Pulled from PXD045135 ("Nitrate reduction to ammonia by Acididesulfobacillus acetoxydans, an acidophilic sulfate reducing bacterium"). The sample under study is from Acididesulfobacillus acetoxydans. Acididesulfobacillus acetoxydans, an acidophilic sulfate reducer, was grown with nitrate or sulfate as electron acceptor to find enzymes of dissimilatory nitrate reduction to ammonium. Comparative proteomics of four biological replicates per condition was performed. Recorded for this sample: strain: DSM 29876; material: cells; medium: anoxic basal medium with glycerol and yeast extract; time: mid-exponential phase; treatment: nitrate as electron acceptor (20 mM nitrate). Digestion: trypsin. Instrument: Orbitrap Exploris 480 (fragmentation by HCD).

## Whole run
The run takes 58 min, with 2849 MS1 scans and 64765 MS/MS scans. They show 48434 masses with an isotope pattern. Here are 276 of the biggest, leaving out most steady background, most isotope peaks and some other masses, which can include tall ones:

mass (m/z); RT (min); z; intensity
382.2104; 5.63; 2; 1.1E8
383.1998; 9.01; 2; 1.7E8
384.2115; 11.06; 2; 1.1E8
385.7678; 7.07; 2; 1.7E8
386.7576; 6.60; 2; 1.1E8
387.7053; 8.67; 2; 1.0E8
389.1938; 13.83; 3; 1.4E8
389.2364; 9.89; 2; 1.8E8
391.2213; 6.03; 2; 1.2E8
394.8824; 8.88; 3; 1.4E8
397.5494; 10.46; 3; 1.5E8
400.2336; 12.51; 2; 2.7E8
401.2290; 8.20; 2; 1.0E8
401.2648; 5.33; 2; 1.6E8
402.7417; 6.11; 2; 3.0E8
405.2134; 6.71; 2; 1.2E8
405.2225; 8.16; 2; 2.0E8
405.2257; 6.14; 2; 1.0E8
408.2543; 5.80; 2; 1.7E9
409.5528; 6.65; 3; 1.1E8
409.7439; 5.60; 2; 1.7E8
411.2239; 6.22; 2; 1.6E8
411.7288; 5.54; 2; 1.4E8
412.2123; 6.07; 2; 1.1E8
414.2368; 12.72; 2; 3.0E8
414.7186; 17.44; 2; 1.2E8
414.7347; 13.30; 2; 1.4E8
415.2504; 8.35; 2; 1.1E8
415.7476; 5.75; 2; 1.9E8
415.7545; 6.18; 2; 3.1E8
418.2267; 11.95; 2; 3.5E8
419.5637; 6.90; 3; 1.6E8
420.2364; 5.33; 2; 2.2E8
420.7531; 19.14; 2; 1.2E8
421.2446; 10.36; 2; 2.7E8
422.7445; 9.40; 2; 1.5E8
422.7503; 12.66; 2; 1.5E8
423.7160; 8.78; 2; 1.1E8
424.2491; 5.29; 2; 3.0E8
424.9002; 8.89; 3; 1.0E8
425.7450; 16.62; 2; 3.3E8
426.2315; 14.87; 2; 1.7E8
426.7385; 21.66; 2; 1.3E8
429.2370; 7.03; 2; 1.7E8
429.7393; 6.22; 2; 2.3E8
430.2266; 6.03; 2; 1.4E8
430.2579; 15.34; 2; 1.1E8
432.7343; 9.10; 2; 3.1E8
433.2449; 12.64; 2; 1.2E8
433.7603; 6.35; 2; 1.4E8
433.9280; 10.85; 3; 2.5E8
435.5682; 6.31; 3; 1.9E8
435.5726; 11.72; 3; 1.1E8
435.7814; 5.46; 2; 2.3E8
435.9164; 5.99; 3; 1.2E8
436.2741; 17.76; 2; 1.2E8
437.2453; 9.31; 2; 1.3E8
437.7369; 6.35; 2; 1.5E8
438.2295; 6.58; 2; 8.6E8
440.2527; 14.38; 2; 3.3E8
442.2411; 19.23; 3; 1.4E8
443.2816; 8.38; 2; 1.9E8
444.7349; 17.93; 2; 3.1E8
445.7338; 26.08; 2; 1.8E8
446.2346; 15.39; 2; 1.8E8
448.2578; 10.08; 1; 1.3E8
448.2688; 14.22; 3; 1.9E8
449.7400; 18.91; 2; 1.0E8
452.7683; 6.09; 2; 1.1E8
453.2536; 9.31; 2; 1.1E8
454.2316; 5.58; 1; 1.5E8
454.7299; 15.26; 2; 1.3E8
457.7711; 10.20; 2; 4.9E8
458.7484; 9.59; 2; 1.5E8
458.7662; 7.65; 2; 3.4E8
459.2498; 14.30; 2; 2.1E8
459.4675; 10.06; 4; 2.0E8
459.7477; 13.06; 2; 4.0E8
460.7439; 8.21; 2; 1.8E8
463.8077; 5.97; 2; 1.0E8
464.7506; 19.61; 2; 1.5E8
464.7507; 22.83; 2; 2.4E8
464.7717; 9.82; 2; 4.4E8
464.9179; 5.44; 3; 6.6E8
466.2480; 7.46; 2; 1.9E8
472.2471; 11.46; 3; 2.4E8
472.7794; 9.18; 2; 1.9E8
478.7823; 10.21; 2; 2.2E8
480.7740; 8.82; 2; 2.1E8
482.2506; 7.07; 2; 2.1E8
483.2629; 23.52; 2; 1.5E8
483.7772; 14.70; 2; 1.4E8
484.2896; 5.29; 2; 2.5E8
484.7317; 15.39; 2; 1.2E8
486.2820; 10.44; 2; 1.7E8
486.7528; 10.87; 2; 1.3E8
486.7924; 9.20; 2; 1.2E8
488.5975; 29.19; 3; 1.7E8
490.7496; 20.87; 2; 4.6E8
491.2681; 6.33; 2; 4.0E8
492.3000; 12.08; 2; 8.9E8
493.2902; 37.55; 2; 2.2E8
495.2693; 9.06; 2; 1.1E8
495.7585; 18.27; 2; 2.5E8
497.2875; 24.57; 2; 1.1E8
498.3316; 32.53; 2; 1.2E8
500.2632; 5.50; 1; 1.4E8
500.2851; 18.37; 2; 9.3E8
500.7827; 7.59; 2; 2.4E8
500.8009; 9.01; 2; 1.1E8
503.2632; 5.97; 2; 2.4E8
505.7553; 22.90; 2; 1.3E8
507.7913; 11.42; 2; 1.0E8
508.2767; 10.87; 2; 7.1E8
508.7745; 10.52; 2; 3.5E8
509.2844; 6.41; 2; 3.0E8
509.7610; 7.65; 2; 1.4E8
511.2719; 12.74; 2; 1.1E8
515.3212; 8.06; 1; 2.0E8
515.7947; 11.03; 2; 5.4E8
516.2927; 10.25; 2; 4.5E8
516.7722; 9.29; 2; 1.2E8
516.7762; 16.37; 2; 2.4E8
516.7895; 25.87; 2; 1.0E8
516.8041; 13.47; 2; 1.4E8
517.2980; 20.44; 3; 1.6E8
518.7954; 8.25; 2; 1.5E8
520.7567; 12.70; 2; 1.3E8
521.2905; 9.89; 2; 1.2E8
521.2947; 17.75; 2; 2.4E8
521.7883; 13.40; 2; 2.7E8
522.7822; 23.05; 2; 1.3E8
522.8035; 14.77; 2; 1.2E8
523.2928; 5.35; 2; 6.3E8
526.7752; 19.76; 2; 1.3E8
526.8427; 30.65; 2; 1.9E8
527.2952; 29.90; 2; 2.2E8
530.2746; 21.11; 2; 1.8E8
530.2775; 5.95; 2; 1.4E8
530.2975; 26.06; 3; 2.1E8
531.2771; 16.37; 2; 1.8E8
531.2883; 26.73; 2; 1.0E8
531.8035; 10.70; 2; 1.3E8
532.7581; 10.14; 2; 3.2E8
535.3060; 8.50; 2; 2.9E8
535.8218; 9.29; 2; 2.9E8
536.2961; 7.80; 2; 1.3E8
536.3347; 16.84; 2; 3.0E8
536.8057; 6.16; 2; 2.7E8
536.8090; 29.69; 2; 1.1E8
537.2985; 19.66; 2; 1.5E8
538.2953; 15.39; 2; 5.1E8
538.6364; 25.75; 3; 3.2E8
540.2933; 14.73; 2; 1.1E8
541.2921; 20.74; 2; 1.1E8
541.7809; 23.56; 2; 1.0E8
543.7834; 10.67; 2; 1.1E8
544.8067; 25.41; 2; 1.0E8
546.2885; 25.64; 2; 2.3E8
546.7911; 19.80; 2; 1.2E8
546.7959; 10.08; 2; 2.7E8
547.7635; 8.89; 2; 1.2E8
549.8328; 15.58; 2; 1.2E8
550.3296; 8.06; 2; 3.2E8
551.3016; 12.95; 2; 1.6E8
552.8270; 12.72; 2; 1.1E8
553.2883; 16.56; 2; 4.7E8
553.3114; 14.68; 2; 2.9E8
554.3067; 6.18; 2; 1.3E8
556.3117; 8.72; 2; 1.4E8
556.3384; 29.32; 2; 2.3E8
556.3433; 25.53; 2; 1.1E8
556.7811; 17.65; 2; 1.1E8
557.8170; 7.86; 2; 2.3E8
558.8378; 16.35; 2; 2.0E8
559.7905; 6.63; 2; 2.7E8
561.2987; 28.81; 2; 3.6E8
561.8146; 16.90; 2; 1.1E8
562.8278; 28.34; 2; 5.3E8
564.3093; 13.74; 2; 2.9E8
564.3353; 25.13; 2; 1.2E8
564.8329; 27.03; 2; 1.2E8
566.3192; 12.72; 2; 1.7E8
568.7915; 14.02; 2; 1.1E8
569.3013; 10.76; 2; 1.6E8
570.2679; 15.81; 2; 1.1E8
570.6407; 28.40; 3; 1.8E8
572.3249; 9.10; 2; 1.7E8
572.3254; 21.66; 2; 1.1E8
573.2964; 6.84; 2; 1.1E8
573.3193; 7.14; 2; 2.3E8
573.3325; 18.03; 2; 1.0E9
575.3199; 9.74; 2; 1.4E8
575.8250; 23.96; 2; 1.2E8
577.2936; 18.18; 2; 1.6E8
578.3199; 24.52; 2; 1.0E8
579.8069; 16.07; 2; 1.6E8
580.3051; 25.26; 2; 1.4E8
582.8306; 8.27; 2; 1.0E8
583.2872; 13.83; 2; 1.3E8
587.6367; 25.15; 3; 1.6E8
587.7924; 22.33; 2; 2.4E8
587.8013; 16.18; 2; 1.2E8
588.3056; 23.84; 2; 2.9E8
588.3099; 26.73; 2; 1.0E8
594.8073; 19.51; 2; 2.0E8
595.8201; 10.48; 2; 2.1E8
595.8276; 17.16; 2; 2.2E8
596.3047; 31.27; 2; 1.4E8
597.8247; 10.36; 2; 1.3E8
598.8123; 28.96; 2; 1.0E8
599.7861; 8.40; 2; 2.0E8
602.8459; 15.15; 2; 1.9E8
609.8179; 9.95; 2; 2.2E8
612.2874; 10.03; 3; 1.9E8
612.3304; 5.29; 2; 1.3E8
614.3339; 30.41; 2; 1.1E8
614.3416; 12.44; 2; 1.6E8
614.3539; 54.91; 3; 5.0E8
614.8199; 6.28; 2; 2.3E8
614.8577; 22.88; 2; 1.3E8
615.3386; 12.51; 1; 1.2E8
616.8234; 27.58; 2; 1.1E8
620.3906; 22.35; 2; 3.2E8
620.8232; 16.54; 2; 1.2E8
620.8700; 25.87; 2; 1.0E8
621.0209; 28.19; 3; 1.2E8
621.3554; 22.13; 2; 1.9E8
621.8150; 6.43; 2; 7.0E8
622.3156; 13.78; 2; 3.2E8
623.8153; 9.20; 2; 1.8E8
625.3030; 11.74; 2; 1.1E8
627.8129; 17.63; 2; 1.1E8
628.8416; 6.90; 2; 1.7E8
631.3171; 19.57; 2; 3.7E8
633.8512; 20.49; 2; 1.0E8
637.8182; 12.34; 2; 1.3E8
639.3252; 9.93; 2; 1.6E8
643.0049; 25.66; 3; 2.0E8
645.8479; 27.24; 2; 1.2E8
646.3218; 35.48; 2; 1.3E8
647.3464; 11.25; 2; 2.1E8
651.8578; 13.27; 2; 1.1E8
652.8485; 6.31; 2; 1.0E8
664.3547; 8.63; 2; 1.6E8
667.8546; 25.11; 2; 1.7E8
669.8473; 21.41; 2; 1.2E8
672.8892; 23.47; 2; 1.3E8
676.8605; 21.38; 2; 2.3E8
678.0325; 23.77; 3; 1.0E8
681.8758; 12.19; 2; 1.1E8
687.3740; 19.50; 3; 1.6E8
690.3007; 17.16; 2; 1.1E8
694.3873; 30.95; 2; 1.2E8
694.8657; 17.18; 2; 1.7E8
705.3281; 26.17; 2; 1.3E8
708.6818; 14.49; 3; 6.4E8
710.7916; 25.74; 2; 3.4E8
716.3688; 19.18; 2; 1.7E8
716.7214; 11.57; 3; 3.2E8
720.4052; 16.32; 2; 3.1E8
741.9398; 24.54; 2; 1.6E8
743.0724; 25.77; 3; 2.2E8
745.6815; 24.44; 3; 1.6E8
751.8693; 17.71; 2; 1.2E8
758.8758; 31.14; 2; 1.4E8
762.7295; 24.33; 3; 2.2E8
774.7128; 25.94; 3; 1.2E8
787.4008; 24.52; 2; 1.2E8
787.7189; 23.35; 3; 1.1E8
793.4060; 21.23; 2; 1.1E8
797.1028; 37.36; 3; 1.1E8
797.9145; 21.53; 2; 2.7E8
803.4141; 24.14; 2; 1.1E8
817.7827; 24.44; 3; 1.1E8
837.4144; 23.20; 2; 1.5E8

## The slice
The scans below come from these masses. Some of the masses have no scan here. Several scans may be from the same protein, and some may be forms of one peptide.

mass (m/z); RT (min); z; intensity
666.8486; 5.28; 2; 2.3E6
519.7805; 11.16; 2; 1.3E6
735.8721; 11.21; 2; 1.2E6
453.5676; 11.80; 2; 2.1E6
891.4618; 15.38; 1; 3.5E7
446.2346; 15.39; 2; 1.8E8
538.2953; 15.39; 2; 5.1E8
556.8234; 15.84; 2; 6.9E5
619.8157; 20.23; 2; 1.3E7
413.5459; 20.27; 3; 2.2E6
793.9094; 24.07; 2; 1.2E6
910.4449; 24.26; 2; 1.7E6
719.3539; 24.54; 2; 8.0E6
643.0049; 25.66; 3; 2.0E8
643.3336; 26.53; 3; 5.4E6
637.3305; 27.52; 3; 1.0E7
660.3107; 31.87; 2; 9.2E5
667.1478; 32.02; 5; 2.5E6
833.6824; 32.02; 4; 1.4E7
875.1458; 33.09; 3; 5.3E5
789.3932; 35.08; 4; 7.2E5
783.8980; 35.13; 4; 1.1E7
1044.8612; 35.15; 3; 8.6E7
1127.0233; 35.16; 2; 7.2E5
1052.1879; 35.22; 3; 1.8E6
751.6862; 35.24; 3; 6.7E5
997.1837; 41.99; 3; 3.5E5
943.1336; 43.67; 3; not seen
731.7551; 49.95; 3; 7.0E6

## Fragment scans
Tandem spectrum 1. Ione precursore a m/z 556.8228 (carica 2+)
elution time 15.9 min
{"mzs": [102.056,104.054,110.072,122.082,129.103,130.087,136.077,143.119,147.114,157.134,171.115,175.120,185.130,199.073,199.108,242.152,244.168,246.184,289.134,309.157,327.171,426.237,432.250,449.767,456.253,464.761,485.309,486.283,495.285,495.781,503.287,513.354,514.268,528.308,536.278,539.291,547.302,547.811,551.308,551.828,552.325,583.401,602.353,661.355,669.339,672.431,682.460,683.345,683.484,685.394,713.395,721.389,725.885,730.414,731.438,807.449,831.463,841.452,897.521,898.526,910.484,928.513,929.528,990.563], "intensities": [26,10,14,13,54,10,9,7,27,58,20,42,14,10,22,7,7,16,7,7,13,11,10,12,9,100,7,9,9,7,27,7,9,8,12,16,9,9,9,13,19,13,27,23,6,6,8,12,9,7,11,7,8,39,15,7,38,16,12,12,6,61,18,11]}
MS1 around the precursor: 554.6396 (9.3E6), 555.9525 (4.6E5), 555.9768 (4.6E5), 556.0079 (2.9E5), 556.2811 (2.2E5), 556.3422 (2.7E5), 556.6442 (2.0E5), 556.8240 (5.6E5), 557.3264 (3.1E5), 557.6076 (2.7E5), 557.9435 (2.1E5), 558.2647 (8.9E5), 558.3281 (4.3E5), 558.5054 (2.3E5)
Assignment: ALPTQVAGEVK - 99%
Ion assignments: 147.114 y1; 246.184 y2; 432.250 y4; 503.287 y5; 602.353 y6; 730.414 y7; 831.463 y8; 928.513 y9; 464.761 y9^2+; 185.130 b2; 129.103 y1-H2O; 130.087 y1-NH3; 713.395 y7-NH3; 456.253 y9-NH3^2+; 721.389 b8-NH3; 157.134 a2; 547.811 precursor-H2O^2+; 143.119 VA-CO internal; 171.115 VA internal; 199.108 PT internal; 309.157 PTQ-H2O internal; 327.171 PTQ internal; 426.237 PTQV internal; 102.056 imm. E

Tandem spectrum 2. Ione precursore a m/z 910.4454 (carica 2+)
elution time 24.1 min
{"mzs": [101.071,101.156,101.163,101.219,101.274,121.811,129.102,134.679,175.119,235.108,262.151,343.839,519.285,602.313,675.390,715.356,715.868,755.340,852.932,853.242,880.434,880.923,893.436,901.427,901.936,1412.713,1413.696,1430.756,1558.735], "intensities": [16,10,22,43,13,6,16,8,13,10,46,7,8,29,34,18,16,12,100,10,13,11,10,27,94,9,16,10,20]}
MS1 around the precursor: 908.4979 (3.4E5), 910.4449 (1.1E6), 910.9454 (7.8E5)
Assignment: DFQPENWLDRKESR - 99%
Ion assignments: 175.119 y1; 262.151 y2; 519.285 y4; 675.390 y5; 602.313 y9^2+; 852.932 y13^2+; 715.356 b11^2+; 1558.735 b12; 1412.713 y11-NH3; 235.108 a2; 901.427 precursor-H2O^2+; 901.936 precursor-NH3^2+; 755.340 PENWLD internal; 101.071 imm. Q

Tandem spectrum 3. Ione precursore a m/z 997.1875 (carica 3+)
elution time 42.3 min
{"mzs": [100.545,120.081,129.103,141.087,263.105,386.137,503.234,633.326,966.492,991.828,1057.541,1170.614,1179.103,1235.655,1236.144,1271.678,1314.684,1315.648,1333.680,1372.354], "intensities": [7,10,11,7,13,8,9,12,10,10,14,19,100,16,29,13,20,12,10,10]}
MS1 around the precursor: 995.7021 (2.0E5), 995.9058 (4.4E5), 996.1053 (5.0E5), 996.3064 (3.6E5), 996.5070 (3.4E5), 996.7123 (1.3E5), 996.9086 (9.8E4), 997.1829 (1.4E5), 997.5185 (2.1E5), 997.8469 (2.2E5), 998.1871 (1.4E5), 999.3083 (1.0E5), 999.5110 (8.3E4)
Assignment: FDVSALPTQVAGEVKDFQPENWLDRK - 90%
Ion assignments: 1057.541 y8; 966.492 y16^2+; 1179.103 y20^2+; 1235.655 y21^2+; 1314.684 y23^2+; 263.105 b2; 633.326 b6; 1315.648 b13; 129.103 y1-H2O; 1170.614 y20-NH3^2+; 120.081 imm. F

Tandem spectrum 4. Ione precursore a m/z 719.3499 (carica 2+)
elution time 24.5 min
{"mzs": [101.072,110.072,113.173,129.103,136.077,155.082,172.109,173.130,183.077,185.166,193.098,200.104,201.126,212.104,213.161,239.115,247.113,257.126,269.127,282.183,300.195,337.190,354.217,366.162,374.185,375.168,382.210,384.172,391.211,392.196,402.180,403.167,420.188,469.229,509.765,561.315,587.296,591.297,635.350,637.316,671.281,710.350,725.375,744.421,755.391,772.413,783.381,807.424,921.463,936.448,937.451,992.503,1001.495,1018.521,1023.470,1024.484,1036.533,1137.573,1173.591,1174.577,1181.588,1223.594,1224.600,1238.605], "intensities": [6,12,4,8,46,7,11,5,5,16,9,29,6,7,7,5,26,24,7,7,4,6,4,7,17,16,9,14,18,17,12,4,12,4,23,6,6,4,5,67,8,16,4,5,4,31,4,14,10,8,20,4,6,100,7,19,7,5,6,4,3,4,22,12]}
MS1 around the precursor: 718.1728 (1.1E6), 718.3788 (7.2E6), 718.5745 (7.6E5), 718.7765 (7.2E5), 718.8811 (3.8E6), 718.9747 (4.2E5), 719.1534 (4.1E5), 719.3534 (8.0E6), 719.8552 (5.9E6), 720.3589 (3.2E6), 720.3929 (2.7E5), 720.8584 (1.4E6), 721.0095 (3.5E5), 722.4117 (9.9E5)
Assignment: QAGYPNGLPGVHPM - 90%
Ion assignments: 247.113 y2; 384.172 y3; 637.316 y6; 807.424 y8; 921.463 y9; 1018.521 y10; 509.765 y10^2+; 1181.588 y11; 591.297 y11^2+; 1238.605 y12; 200.104 b2; 257.126 b3; 420.188 b4; 366.162 y3-H2O; 1001.495 y10-NH3; 183.077 b2-NH3; 239.115 b3-H2O; 402.180 b4-H2O; 403.167 b4-NH3; 671.281 b7-NH3; 783.381 b8-H2O; 937.451 b10-H2O; 1036.533 b11-H2O; 1173.591 b12-H2O; 1174.577 b12-NH3; 587.296 b12-H2O^2+; 101.072 a1; 172.109 a2; 392.196 a4; 710.350 precursor-H2O^2+; 155.082 PG internal; 212.104 PN internal; 269.127 PNG internal; 375.168 YPN internal; 382.210 PNGL internal; 391.211 PGVH internal; 110.072 imm. H; 136.077 imm. Y

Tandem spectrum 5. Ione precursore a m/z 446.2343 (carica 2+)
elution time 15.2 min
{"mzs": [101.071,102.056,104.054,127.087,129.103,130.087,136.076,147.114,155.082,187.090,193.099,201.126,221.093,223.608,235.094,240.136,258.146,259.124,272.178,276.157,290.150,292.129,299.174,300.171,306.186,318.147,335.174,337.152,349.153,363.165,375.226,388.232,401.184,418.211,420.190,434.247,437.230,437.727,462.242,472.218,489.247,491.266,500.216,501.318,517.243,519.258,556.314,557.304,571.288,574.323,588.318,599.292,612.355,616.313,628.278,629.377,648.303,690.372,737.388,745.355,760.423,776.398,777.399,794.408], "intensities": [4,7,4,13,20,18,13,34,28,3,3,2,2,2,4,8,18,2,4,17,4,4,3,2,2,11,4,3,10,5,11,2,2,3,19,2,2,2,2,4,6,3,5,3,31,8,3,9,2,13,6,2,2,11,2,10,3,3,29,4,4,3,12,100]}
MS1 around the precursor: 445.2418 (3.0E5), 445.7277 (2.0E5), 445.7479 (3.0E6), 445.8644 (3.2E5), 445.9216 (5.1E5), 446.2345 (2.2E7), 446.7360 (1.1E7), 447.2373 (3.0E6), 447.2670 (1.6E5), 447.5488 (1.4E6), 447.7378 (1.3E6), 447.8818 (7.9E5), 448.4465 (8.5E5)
Assignment: PGYQAVEK - 99%
Ion assignments: 147.114 y1; 276.157 y2; 375.226 y3; 574.323 y5; 737.388 y6; 794.408 y7; 155.082 b2; 318.147 b3; 517.243 b5; 616.313 b6; 745.355 b7; 129.103 y1-H2O; 130.087 y1-NH3; 258.146 y2-H2O; 556.314 y5-H2O; 776.398 y7-H2O; 500.216 b5-NH3; 599.292 b6-NH3; 127.087 a2; 290.150 a3; 489.247 a5; 588.318 a6; 437.230 precursor-H2O^2+; 193.099 GY-CO internal; 221.093 GY internal; 292.129 YQ internal; 299.174 QAV internal; 349.153 GYQ internal; 363.165 YQA internal; 420.190 GYQA internal; 101.071 imm. Q; 102.056 imm. E; 136.076 imm. Y

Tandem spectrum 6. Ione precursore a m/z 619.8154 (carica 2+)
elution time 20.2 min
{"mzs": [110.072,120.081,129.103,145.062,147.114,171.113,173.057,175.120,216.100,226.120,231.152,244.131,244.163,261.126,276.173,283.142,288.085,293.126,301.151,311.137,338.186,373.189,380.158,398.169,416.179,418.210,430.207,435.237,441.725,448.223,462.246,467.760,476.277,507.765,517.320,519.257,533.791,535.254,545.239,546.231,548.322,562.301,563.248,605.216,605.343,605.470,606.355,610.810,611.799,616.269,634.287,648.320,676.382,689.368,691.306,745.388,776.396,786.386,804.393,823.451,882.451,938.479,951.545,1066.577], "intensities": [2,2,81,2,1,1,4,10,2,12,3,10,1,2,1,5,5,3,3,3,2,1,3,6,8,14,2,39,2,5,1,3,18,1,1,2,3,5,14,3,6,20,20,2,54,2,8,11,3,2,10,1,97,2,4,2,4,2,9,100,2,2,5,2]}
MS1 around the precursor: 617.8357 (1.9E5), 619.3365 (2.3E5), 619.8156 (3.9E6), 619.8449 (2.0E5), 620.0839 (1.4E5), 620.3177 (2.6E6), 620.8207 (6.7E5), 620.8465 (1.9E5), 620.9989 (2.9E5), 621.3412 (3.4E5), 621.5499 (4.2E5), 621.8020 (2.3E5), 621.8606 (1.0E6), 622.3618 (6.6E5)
Assignment: DGDKFAGIPYR - 99%
Ion assignments: 175.120 y1; 338.186 y2; 435.237 y3; 548.322 y4; 605.343 y5; 676.382 y6; 823.451 y7; 951.545 y8; 476.277 y8^2+; 1066.577 y9; 533.791 y9^2+; 562.301 y10^2+; 173.057 b2; 288.085 b3; 416.179 b4; 563.248 b5; 634.287 b6; 691.306 b7; 804.393 b8; 418.210 y3-NH3; 467.760 y8-NH3^2+; 398.169 b4-H2O; 545.239 b5-H2O; 786.386 b8-H2O; 145.062 a2; 535.254 a5; 776.396 a8; 610.810 precursor-H2O^2+; 171.113 GI internal; 244.131 DK internal; 261.126 PY internal; 276.173 KF internal; 301.151 GDK internal; 448.223 GDKF internal; 120.081 imm. F

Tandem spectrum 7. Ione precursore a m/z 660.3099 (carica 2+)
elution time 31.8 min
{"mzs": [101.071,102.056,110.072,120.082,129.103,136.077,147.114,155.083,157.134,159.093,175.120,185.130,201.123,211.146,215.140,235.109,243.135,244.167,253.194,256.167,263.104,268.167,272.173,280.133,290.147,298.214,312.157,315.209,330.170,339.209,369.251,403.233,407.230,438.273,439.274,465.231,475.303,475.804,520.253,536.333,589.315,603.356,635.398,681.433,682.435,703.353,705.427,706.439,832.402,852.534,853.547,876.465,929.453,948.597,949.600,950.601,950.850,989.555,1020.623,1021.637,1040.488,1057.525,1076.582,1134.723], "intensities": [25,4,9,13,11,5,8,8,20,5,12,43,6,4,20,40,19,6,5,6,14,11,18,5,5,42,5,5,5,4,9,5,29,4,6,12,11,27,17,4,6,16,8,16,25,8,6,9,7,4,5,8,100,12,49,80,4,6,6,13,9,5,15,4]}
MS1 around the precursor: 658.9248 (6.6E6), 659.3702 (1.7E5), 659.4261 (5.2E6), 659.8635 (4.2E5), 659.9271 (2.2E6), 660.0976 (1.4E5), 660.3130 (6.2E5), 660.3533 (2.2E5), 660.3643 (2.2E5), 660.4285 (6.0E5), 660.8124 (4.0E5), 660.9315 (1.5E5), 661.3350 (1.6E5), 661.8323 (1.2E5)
Assignment: DFQPENWLDR - 99%
Ion assignments: 175.120 y1; 290.147 y2; 403.233 y3; 589.315 y4; 703.353 y5; 832.402 y6; 929.453 y7; 465.231 y7^2+; 1057.525 y8; 263.104 b2; 1040.488 y8-NH3; 520.253 y8-H2O^2+; 235.109 a2; 101.071 imm. Q; 102.056 imm. E; 120.082 imm. F; 159.093 imm. W
Another precursor seems to contribute: LESLSWPVPYK (2+), giving 147.114 y1; 243.135 b2; 330.170 b3; 407.230 y3; 603.356 y5; 876.465 y7; 989.555 y8; 1076.582 y9

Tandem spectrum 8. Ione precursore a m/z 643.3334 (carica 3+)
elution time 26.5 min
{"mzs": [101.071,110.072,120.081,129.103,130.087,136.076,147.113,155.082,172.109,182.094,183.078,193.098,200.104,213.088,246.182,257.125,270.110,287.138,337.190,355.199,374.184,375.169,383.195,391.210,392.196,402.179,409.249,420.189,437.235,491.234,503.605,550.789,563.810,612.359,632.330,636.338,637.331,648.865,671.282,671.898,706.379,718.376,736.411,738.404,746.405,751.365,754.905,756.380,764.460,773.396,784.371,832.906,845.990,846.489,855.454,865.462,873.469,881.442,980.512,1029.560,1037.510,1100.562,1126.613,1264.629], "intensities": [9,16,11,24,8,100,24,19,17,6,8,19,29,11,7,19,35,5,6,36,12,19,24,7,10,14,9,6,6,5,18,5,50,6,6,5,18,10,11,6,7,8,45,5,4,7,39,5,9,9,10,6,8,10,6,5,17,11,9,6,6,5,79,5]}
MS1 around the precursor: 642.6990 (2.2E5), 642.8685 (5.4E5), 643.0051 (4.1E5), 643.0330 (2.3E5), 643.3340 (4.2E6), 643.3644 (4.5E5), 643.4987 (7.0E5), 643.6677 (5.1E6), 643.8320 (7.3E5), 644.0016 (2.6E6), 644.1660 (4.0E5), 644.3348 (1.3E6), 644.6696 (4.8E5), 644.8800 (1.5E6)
Against scan 4, this peptide measures about 490.29 Da heavier. The peaks in common include scan 4's b2, b3 and b4. Shifted by that mass, divided by the ion's charge: scan 4's y10^2+ to 754.905 (y14^2+ here).
Assignment: QAGYPN(deam)GLPGVHPMVYVK - 98%
Ion assignments: 147.113 y1; 246.182 y2; 409.249 y3; 736.411 y6; 873.469 y7; 437.235 y7^2+; 1029.560 y9; 1126.613 y10; 563.810 y10^2+; 648.865 y12^2+; 706.379 y13^2+; 754.905 y14^2+; 200.104 b2; 257.125 b3; 420.189 b4; 129.103 y1-H2O; 130.087 y1-NH3; 182.094 b2-H2O; 183.078 b2-NH3; 402.179 b4-H2O; 671.282 b7-H2O; 784.371 b8-H2O; 1037.510 b11-H2O; 751.365 b15-H2O^2+; 832.906 b16-H2O^2+; 101.071 a1; 172.109 a2; 392.196 a4; 637.331 precursor-H2O^3+; 155.082 PG internal; 213.088 PN(deam) internal; 270.110 PN(deam)G internal; 383.195 PN(deam)GL internal; 391.210 PGVH internal; 491.234 PMVY internal; 110.072 imm. H; 136.076 imm. Y

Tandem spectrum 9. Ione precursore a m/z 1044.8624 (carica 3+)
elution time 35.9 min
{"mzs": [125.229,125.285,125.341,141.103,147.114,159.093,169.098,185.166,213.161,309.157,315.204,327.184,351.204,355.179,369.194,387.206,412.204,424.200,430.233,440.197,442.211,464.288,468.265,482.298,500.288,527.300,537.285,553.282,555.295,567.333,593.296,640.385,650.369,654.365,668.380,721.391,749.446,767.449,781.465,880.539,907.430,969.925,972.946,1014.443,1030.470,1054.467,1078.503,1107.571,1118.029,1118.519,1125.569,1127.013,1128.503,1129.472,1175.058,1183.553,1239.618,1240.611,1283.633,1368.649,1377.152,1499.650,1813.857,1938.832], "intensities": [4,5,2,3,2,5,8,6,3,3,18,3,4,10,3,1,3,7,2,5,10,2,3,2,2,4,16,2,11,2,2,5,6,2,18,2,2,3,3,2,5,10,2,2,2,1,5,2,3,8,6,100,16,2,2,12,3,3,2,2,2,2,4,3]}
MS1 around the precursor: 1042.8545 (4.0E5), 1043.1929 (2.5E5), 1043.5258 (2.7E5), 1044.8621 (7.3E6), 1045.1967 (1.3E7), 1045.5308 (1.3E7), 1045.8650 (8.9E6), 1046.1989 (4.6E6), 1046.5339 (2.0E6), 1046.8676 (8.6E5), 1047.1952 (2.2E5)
Assignment: IVPAWSILPPNMPGYQENPSGYKYDPAK - 99%
Ion assignments: 147.114 y1; 315.204 y3; 430.233 y4; 593.296 y5; 721.391 y6; 1125.569 y10; 1239.618 y11; 1368.649 y12; 1813.857 y16; 907.430 y16^2+; 972.946 y17^2+; 1078.503 y19^2+; 1127.013 y20^2+; 1183.553 y21^2+; 1283.633 y23^2+; 213.161 b2; 567.333 b5; 654.365 b6; 767.449 b7; 880.539 b8; 1118.029 y20-H2O^2+; 1118.519 y20-NH3^2+; 1175.058 y21-NH3^2+; 749.446 b7-H2O; 185.166 a2; 141.103 PA-CO internal; 169.098 PA internal; 309.157 PPN internal; 355.179 PAW internal; 369.194 WSI-H2O internal; 387.206 WSI internal; 440.197 PPNM internal; 442.211 PAWS internal; 500.288 WSIL internal; 555.295 PAWSI internal; 668.380 PAWSIL internal; 159.093 imm. W; 1240.611 y11 13C

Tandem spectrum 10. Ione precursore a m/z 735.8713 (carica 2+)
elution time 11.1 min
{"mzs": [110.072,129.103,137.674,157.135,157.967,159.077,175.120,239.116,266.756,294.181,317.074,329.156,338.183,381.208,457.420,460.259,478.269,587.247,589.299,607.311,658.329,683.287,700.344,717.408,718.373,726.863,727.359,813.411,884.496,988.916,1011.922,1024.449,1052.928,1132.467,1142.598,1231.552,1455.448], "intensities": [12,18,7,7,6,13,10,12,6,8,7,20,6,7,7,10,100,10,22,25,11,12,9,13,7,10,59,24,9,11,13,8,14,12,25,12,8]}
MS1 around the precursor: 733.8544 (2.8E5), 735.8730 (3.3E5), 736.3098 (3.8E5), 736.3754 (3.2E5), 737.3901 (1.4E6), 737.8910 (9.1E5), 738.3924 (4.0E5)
Assignment: RGDEEIIPNGNTR - 90%
Ion assignments: 175.120 y1; 658.329 y6; 884.496 y8; 329.156 b3; 587.247 b5; 813.411 b7; 726.863 precursor-H2O^2+; 727.359 precursor-NH3^2+

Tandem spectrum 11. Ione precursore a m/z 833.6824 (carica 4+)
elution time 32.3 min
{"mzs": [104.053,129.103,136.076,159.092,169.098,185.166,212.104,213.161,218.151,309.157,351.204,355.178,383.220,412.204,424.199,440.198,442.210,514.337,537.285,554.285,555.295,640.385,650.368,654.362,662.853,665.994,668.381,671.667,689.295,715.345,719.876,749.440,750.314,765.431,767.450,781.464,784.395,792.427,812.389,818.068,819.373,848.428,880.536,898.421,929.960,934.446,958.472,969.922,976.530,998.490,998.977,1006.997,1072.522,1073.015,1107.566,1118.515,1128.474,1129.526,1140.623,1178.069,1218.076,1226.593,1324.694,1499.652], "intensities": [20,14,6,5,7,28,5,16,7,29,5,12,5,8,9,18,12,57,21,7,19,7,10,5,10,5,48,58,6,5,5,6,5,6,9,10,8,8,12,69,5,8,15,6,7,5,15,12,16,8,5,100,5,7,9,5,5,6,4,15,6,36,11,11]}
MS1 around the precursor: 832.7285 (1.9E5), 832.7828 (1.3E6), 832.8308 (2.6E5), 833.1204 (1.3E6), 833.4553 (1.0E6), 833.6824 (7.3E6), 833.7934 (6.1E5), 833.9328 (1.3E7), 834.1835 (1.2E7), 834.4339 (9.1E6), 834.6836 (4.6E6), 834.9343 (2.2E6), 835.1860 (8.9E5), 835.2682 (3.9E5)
Relative to scan 9, the neutral mass is about 199.14 Da heavier. Recurring here: scan 9's b2, b6, b7 and b8. Moved by the same mass, divided by the ion's charge: scan 9's y3 to 514.337 (y5 here), y5 to 792.427 (y7 here), y10 to 1324.694 (y12 here), y16^2+ to 1006.997 (y18^2+ here), y17^2+ to 1072.522 (y19^2+ here).
Assignment: IVPAWSILPPNMPGYQENPSGYKYDPAKAK - 99%
Ion assignments: 218.151 y2; 514.337 y5; 792.427 y7; 1140.623 y10; 1324.694 y12; 662.853 y12^2+; 719.876 y13^2+; 784.395 y14^2+; 848.428 y15^2+; 929.960 y16^2+; 958.472 y17^2+; 1006.997 y18^2+; 671.667 y18^3+; 1072.522 y19^2+; 715.345 y19^3+; 1129.526 y20^2+; 1178.069 y21^2+; 1226.593 y22^2+; 818.068 y22^3+; 213.161 b2; 654.362 b6; 767.450 b7; 880.536 b8; 129.103 y1-H2O; 998.490 y18-NH3^2+; 1218.076 y22-NH3^2+; 749.440 b7-H2O; 185.166 a2; 169.098 PA internal; 212.104 PN internal; 309.157 PPN internal; 355.178 PAW internal; 440.198 PPNM internal; 442.210 PAWS internal; 555.295 PAWSI internal; 668.381 PAWSIL internal; 689.295 PGYQEN internal; 104.053 imm. M; 136.076 imm. Y; 159.092 imm. W; 1073.015 y19^2+ 13C

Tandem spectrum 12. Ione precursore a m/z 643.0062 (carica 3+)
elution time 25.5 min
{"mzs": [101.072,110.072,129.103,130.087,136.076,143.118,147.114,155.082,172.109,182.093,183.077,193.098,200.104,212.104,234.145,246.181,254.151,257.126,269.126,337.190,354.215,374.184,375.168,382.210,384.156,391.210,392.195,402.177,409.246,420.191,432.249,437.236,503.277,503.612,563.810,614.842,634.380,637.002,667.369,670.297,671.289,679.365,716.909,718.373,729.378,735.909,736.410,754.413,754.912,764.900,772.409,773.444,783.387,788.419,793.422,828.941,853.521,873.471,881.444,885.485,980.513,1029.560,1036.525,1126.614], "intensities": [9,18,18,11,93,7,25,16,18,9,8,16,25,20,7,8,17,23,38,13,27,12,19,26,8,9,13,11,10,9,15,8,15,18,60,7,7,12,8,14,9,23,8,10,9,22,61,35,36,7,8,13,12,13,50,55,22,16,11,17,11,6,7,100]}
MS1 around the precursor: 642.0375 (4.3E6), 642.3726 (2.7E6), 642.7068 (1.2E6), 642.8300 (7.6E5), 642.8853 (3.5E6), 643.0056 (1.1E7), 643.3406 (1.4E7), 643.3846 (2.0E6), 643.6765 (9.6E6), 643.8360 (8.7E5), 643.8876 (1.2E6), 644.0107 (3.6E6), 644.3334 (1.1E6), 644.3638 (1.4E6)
Compared with scan 8, this peptide measures about 0.98 Da lighter. The peaks in common include scan 8's y2, y3, y6, y7, y7^2+, y9, y10 and y10^2+. Moved by the same mass, divided by the ion's charge: that scan's y14^2+ to 754.413.
Assignment: QAGYPNGLPGVHPMVYVK - 99%
Ion assignments: 147.114 y1; 246.181 y2; 409.246 y3; 736.410 y6; 873.471 y7; 437.236 y7^2+; 1029.560 y9; 1126.614 y10; 563.810 y10^2+; 754.413 y14^2+; 200.104 b2; 257.126 b3; 420.191 b4; 129.103 y1-H2O; 130.087 y1-NH3; 182.093 b2-H2O; 183.077 b2-NH3; 402.177 b4-H2O; 670.297 b7-H2O; 783.387 b8-H2O; 1036.525 b11-H2O; 101.072 a1; 172.109 a2; 392.195 a4; 637.002 precursor-H2O^3+; 155.082 PG internal; 212.104 PN internal; 254.151 PGV internal; 269.126 PNG internal; 375.168 YPN internal; 382.210 PNGL internal; 391.210 PGVH internal; 110.072 imm. H; 136.076 imm. Y; 754.912 y14^2+ 13C

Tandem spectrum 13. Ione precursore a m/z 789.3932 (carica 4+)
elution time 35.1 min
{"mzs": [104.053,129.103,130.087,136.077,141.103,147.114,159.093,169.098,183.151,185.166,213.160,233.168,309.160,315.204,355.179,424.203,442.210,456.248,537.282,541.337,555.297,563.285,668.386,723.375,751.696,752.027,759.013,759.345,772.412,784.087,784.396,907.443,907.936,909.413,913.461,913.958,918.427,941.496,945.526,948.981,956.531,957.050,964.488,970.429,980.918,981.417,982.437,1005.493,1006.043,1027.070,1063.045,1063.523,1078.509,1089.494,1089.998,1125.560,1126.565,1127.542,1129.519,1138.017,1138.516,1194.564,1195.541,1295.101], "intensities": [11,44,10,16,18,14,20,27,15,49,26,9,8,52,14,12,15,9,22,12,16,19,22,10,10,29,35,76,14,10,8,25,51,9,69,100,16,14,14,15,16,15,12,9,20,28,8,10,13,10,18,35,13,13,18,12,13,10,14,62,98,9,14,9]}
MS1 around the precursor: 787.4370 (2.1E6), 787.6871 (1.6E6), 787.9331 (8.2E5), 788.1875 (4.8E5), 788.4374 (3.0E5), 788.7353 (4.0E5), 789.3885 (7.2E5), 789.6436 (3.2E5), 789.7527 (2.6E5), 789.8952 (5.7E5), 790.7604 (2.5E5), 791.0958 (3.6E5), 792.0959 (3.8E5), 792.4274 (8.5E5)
Assignment: IVPAWSILPPNMPGYQENPSGYKYDPAK, carrying a sodium ion in place of a proton (+21.982 Da) at an undetermined site - 40%
Ion assignments: 147.114 y1; 315.204 y3; 1125.560 y10; 563.285 y10^2+; 918.427 y16^2+; 1089.494 y19^2+; 1138.017 y20^2+; 759.013 y20^3+; 1194.564 y21^2+; 213.160 b2; 129.103 y1-H2O; 130.087 y1-NH3; 909.413 y16-H2O^2+; 1129.519 y20-NH3^2+; 185.166 a2; 309.160 PPN internal; 355.179 PAW internal; 442.210 PAWS internal; 555.297 PAWSI internal; 668.386 PAWSIL internal; 104.053 imm. M; 136.077 imm. Y; 159.093 imm. W; 759.345 y20^3+ 13C; 1089.998 y19^2+ 13C; 1126.565 y10 13C; 1138.516 y20^2+ 13C

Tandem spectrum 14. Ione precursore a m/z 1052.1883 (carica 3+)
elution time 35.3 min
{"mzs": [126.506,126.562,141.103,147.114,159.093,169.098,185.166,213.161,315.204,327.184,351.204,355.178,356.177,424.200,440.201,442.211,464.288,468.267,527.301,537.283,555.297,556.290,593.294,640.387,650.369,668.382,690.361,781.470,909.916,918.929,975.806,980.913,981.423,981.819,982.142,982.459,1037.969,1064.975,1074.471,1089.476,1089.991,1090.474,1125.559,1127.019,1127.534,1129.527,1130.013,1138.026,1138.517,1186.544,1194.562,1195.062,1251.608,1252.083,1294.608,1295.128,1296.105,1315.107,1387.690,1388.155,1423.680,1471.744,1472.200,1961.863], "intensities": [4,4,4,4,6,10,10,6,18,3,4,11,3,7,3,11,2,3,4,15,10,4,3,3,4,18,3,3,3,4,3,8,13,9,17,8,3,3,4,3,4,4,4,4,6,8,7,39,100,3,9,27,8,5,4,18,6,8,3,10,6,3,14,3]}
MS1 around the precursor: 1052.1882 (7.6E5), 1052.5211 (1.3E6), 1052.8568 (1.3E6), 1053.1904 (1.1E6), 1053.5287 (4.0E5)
Assignment: IVPAWSILPPNMPGYQENPSGYKYDPAK plus a sodium ion in place of a proton (+21.982 Da), site not determined - 40%
Ion assignments: 147.114 y1; 315.204 y3; 593.294 y5; 1125.559 y10; 1089.476 y19^2+; 1138.026 y20^2+; 1194.562 y21^2+; 1294.608 y23^2+; 213.161 b2; 909.916 y16-NH3^2+; 185.166 a2; 159.093 imm. W

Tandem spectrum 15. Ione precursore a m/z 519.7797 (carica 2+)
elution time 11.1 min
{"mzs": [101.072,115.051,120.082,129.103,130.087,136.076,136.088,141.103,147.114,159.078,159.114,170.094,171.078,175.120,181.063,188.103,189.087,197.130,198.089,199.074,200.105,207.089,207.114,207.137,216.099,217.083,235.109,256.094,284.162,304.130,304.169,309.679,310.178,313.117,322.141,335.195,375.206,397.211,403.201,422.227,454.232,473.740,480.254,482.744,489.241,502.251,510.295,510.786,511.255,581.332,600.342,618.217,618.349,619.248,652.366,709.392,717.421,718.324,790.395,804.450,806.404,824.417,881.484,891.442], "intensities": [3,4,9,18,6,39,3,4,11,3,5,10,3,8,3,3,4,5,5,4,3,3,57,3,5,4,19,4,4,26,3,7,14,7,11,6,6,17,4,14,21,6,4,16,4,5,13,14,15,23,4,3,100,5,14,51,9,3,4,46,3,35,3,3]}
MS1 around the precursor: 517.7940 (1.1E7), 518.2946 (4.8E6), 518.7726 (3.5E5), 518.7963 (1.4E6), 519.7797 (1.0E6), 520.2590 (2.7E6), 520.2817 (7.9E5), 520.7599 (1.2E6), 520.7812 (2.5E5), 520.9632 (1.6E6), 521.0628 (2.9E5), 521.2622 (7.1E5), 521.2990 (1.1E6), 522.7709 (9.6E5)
Assignment: AYSVPVSSTK - 99%
Ion assignments: 147.114 y1; 335.195 y3; 422.227 y4; 618.349 y6; 309.679 y6^2+; 717.421 y7; 804.450 y8; 235.109 b2; 322.141 b3; 129.103 y1-H2O; 130.087 y1-NH3; 600.342 y6-H2O; 304.130 b3-H2O; 403.201 b4-H2O; 207.114 a2; 171.078 ST-H2O internal; 189.087 ST internal; 197.130 VP internal; 284.162 SVP internal; 136.076 imm. Y

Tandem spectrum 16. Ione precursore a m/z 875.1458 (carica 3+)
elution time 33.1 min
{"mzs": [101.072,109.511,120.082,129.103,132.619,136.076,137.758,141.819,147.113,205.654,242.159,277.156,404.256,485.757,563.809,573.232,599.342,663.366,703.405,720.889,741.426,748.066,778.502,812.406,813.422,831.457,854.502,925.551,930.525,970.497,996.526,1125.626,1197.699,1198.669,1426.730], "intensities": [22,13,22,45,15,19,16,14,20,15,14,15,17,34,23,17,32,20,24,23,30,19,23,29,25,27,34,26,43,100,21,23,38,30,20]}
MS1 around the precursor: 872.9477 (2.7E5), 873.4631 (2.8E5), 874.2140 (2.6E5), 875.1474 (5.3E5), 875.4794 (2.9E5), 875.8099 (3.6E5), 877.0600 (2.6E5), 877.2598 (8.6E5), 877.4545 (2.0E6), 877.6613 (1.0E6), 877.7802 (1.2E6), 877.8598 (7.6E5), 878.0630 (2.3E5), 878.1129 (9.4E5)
Assignment: LSRVDGIIAQGSNDPAVVQAIDSAVK - 90%
Ion assignments: 147.113 y1; 404.256 y4; 703.405 y7; 831.457 y8; 930.525 y9; 1197.699 y12; 741.426 b7; 854.502 b8; 925.551 b9; 599.342 b12^2+; 1426.730 b14; 996.526 b20^2+; 129.103 y1-H2O; 277.156 b5-H2O^2+; 101.072 imm. Q

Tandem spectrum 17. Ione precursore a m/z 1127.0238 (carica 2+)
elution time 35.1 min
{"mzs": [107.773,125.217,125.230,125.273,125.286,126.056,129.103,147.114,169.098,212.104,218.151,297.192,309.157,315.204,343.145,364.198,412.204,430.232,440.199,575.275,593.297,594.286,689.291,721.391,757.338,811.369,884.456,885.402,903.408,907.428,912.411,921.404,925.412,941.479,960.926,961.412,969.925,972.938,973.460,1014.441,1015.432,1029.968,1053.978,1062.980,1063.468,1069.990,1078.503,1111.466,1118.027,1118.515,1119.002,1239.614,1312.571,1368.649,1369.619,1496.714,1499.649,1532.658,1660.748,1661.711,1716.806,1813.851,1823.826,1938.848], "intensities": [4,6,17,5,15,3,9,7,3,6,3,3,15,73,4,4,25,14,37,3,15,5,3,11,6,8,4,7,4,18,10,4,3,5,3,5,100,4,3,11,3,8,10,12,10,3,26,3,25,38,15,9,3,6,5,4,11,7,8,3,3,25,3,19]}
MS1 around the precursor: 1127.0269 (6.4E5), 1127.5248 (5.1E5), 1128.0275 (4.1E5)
Relative to scan 9, this peptide measures about 879.53 Da lighter. The two peak together, so the shorter may have broken off the longer in the ion source. Shared peaks include scan 9's y4, y5, y6, y11, y12, y16, y16^2+ and y19^2+.
Assignment: PPNMPGYQENPSGYKYDPAK - 99%
Ion assignments: 147.114 y1; 218.151 y2; 315.204 y3; 430.232 y4; 593.297 y5; 721.391 y6; 884.456 y7; 941.479 y8; 1239.614 y11; 1368.649 y12; 1496.714 y13; 1716.806 y15; 1813.851 y16; 907.428 y16^2+; 1029.968 y18^2+; 1078.503 y19^2+; 309.157 b3; 440.199 b4; 757.338 b7; 885.402 b8; 1014.441 b9; 1312.571 b12; 1532.658 b14; 1660.748 b15; 1823.826 b16; 912.411 b16^2+; 1938.848 b17; 969.925 b17^2+; 1053.978 b19^2+; 129.103 y1-H2O; 297.192 y3-H2O; 1069.990 y19-NH3^2+; 1111.466 b10-NH3; 903.408 b16-H2O^2+; 960.926 b17-H2O^2+; 961.412 b17-NH3^2+; 412.204 a4; 1118.027 precursor-H2O^2+; 1118.515 precursor-NH3^2+; 169.098 PA internal; 212.104 PN internal; 343.145 PNM internal; 689.291 PGYQEN internal

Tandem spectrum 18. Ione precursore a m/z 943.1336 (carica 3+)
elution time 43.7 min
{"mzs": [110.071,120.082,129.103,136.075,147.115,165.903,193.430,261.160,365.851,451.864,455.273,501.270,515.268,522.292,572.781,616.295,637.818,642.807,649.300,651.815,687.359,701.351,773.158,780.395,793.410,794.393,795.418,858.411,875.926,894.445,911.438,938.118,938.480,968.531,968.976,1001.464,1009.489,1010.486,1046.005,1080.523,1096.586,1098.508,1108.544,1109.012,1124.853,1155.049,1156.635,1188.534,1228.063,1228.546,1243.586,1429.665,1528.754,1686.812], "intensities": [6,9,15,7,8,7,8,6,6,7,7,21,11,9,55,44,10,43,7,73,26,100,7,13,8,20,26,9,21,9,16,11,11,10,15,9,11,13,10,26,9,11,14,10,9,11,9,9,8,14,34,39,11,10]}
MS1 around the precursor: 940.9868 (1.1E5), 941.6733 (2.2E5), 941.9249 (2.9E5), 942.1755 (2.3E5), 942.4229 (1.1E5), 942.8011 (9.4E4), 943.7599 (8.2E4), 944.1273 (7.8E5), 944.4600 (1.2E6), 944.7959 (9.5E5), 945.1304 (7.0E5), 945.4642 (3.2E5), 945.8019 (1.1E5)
Assignment: no confident match
Some peaks fit a peptide that may have been co-isolated: AGGRIPENPHDSAVWYADTAAEFEVK (3+), giving 455.273 b5; 522.292 y4; 793.410 y7; 1009.489 y9; 1080.523 y10; 1243.586 y11; 1429.665 y12

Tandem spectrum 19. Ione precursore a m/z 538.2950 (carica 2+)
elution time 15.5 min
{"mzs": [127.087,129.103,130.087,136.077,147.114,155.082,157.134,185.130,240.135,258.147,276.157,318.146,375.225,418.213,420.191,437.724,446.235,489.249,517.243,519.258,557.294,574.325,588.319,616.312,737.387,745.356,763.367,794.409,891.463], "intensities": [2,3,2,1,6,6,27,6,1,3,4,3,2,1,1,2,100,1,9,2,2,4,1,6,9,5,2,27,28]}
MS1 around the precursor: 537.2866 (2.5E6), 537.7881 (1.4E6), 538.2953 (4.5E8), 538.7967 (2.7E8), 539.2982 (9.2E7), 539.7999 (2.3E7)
Relative to scan 5, this peptide measures about 184.12 Da heavier. The two peak together, so the shorter may have broken off the longer in the ion source. The peaks in common include scan 5's y1, y2, y3, y5, y6 and y7.
Assignment: AIPGYQAVEK - 99%
Ion assignments: 147.114 y1; 276.157 y2; 375.225 y3; 574.325 y5; 737.387 y6; 794.409 y7; 891.463 y8; 446.235 y8^2+; 185.130 b2; 129.103 y1-H2O; 130.087 y1-NH3; 258.147 y2-H2O; 557.294 y5-NH3; 437.724 y8-NH3^2+; 157.134 a2; 127.087 PG-CO internal; 155.082 PG internal; 318.146 PGY internal; 420.191 GYQA internal; 517.243 PGYQA internal; 616.312 PGYQAV internal; 136.077 imm. Y

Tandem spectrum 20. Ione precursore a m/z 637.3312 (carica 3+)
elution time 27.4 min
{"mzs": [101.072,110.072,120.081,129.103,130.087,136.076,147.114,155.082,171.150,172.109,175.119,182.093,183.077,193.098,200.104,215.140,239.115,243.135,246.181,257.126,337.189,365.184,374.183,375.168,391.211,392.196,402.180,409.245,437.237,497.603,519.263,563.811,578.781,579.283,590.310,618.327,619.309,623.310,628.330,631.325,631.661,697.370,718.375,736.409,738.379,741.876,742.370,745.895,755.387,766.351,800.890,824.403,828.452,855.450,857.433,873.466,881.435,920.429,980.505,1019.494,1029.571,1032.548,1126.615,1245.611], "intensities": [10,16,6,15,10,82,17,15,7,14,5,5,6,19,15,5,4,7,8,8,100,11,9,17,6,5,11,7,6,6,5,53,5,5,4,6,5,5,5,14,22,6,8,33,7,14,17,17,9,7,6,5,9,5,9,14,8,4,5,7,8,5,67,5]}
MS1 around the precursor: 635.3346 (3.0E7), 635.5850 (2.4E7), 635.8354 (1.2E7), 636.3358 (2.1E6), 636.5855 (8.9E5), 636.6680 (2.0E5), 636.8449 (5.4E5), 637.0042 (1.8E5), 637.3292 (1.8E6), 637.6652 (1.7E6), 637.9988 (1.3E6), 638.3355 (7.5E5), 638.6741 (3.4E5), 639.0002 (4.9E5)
Relative to scan 12, the neutral mass is about 17.03 Da lighter. Recurring here: scan 12's y2, y3, y6, y7, y7^2+, y9, y10 and y10^2+. Shifted by that mass: scan 12's b2 to 183.077.
Assignment: (pyro)-QAGYPNGLPGVHPMVYVK - 90%
Ion assignments: 147.114 y1; 246.181 y2; 409.245 y3; 736.409 y6; 873.466 y7; 437.237 y7^2+; 1029.571 y9; 1126.615 y10; 563.811 y10^2+; 183.077 b2; 129.103 y1-H2O; 130.087 y1-NH3; 697.370 y13-NH3^2+; 745.895 y14-NH3^2+; 766.351 b8-H2O; 920.429 b10-H2O; 1019.494 b11-H2O; 578.781 b12-H2O^2+; 579.283 b12-NH3^2+; 742.370 b15-H2O^2+; 155.082 a2; 631.325 precursor-H2O^3+; 631.661 precursor-NH3^3+; 375.168 YPN internal; 391.211 PGVH internal; 619.309 PGVHPM internal; 101.072 imm. Q; 110.072 imm. H; 136.076 imm. Y

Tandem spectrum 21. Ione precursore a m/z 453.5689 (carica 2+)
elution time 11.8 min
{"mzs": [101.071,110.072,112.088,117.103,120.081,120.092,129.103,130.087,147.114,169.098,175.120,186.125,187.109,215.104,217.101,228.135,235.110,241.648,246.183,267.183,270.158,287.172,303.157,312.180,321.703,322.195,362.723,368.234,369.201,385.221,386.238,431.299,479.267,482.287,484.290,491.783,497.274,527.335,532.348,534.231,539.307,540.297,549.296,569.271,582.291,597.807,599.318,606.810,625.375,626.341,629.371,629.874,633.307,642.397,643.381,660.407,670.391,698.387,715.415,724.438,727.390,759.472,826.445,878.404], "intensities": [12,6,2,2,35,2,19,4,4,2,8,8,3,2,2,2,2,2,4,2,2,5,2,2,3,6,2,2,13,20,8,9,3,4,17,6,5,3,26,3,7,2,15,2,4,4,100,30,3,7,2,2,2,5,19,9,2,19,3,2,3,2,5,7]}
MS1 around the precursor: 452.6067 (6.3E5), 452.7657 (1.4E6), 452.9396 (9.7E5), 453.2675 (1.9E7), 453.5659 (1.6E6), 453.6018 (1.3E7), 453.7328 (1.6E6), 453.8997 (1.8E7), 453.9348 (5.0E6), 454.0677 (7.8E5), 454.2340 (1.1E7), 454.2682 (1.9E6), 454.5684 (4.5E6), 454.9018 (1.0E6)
Assignment: unassigned
Some peaks fit a peptide that may have been co-isolated: RIDVDVQTGKVK (3+), giving 147.114 y1; 246.183 y2; 385.221 b3; 431.299 y4; 484.290 b4; 532.348 y5; 599.318 b5; 660.407 y6; 698.387 b6; 759.472 y7; 826.445 b7

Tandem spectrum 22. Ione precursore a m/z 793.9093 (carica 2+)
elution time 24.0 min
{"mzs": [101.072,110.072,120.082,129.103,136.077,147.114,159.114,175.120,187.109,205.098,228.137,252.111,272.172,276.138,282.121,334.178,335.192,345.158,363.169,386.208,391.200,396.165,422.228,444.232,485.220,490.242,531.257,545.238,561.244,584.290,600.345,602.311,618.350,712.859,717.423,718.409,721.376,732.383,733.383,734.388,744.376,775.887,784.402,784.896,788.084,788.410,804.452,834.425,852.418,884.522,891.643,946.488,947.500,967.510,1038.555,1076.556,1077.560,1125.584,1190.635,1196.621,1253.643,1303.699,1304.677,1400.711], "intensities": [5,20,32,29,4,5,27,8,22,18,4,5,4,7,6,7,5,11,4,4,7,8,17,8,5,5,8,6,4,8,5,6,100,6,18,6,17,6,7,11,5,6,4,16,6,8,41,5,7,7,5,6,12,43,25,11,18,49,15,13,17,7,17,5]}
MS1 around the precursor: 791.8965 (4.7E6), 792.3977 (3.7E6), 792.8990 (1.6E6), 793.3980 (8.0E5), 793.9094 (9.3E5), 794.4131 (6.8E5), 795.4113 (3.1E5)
Against scan 15, the neutral mass is about 548.26 Da heavier. Recurring here: that scan's y1, y3, y4, y6, y7 and y8.
Assignment: SVFGASAYSVPVSSTK - 99%
Ion assignments: 147.114 y1; 335.192 y3; 422.228 y4; 618.350 y6; 717.423 y7; 804.452 y8; 967.510 y9; 1038.555 y10; 1125.584 y11; 1196.621 y12; 1253.643 y13; 1400.711 y14; 187.109 b2; 334.178 b3; 391.200 b4; 129.103 y1-H2O; 600.345 y6-H2O; 444.232 b5-H2O; 531.257 b6-H2O; 159.114 a2; 205.098 FG internal; 276.138 FGA internal; 363.169 FGAS internal; 120.082 imm. F; 136.077 imm. Y

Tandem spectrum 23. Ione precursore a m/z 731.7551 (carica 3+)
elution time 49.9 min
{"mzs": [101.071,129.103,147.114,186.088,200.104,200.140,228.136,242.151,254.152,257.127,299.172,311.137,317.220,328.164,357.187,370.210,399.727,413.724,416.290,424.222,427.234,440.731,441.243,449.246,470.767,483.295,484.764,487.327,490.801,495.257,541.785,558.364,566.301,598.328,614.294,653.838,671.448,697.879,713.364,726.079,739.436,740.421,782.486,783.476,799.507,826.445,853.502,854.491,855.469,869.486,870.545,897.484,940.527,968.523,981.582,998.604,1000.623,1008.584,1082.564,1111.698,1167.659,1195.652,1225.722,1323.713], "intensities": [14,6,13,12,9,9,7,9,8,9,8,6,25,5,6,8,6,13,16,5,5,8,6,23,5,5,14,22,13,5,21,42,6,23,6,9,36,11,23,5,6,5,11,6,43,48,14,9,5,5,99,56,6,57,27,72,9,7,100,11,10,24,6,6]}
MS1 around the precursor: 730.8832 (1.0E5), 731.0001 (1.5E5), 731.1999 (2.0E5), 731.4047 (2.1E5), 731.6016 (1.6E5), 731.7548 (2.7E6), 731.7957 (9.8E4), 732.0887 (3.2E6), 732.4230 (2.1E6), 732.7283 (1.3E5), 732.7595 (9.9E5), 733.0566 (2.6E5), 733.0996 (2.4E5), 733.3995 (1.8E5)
Assignment: NDIRDVLAANIQAQLAAVGIK - 99%
Ion assignments: 147.114 y1; 317.220 y3; 416.290 y4; 487.327 y5; 558.364 y6; 671.448 y7; 799.507 y8; 870.545 y9; 998.604 y10; 1111.698 y11; 1225.722 y12; 614.294 b5; 713.364 b6; 357.187 b6^2+; 826.445 b7; 413.724 b7^2+; 897.484 b8; 449.246 b8^2+; 968.523 b9; 484.764 b9^2+; 1082.564 b10; 541.785 b10^2+; 1195.652 b11; 598.328 b11^2+; 1323.713 b12; 697.879 b13^2+; 129.103 y1-H2O; 782.486 y8-NH3; 981.582 y10-NH3; 440.731 b8-NH3^2+; 653.838 b12-NH3^2+; 869.486 a8; 940.527 a9; 1167.659 a11; 726.079 precursor-NH3^3+; 186.088 AN internal; 200.104 QA internal; 200.140 NI-CO internal; 228.136 NI internal; 242.151 IQ internal; 257.127 AAN internal; 299.172 ANI internal; 328.164 QAQ internal; 370.210 LAAN internal; 427.234 ANIQ internal; 101.071 imm. Q

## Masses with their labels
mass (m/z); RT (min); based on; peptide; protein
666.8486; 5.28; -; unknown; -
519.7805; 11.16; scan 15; AYSVPVSSTK; 3-oxoacyl-[acyl-carrier-protein] synthase 2 (A0A8S0WQM3)
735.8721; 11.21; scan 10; RGDEEIIPNGNTR; H(+)/Cl(-) exchange transporter ClcA (A0A8S0X381)
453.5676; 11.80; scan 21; unknown; -
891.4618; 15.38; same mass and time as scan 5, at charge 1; PGYQAVEK; Heme-binding protein A (A0A8S0Y3K4)
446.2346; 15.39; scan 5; PGYQAVEK; Heme-binding protein A (A0A8S0Y3K4)
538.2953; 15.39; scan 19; AIPGYQAVEK; Heme-binding protein A (A0A8S0Y3K4)
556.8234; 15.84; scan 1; ALPTQVAGEVK; 3-oxoacyl-[acyl-carrier-protein] synthase 2 (A0A8S0WQM3)
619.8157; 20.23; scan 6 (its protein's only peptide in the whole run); DGDKFAGIPYR; Flavin reductase like domain protein (A0A8S0WQR3) (rests on one peptide)
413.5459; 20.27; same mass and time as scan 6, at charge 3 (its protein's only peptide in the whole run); DGDKFAGIPYR; Flavin reductase like domain protein (A0A8S0WQR3) (rests on one peptide)
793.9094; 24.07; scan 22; SVFGASAYSVPVSSTK; 3-oxoacyl-[acyl-carrier-protein] synthase 2 (A0A8S0WQM3)
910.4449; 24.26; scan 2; DFQPENWLDRKESR; 3-oxoacyl-[acyl-carrier-protein] synthase 2 (A0A8S0WQM3)
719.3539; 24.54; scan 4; QAGYPNGLPGVHPM; Heme-binding protein A (A0A8S0Y3K4)
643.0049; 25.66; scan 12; QAGYPNGLPGVHPMVYVK; Heme-binding protein A (A0A8S0Y3K4)
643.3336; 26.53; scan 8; QAGYPN(deam)GLPGVHPMVYVK; Heme-binding protein A (A0A8S0Y3K4)
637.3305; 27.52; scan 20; (pyro)-QAGYPNGLPGVHPMVYVK; Heme-binding protein A (A0A8S0Y3K4)
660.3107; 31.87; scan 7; DFQPENWLDR; 3-oxoacyl-[acyl-carrier-protein] synthase 2 (A0A8S0WQM3)
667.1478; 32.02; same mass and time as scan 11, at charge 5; IVPAWSILPPNMPGYQENPSGYKYDPAKAK; Heme-binding protein A (A0A8S0Y3K4)
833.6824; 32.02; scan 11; IVPAWSILPPNMPGYQENPSGYKYDPAKAK; Heme-binding protein A (A0A8S0Y3K4)
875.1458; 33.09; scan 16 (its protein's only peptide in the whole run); LSRVDGIIAQGSNDPAVVQAIDSAVK; Monosaccharide ABC transporter substrate-binding protein, CUT2 (A0A8S0XV47) (rests on one peptide)
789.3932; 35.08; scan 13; IVPAWSILPPNMPGYQENPSGYKYDPAK plus a sodium ion in place of a proton (+21.982 Da), site not determined (only a guess); Heme-binding protein A (A0A8S0Y3K4), if the peptide is right
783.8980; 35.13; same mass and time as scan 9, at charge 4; IVPAWSILPPNMPGYQENPSGYKYDPAK; Heme-binding protein A (A0A8S0Y3K4)
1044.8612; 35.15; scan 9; IVPAWSILPPNMPGYQENPSGYKYDPAK; Heme-binding protein A (A0A8S0Y3K4)
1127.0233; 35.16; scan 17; PPNMPGYQENPSGYKYDPAK; Heme-binding protein A (A0A8S0Y3K4)
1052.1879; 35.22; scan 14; IVPAWSILPPNMPGYQENPSGYKYDPAK, carrying a sodium ion in place of a proton (+21.982 Da) at an undetermined site (only a guess); Heme-binding protein A (A0A8S0Y3K4), if the peptide is right
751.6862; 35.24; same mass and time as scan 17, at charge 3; PPNMPGYQENPSGYKYDPAK; Heme-binding protein A (A0A8S0Y3K4)
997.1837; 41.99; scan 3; FDVSALPTQVAGEVKDFQPENWLDRK; 3-oxoacyl-[acyl-carrier-protein] synthase 2 (A0A8S0WQM3)
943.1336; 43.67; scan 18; unknown; -
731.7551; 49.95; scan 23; NDIRDVLAANIQAQLAAVGIK; Heme-binding protein A (A0A8S0Y3K4)

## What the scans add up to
- Scans 1, 2, 3, 7, 15 and 22: 6 peptides of 3-oxoacyl-[acyl-carrier-protein] synthase 2 (DEACI_0867, A0A8S0WQM3). These scans cover residues 40-68 and 320-335 of its 414 residues.
- Scans 4, 5, 8, 9, 11, 12, 17, 19, 20 and 23: 8 peptides of Heme-binding protein A (DEACI_2838, A0A8S0Y3K4). These scans cover residues 353-382, 387-425 and 501-510 of its 564 residues. Scans 13 and 14 may belong here too.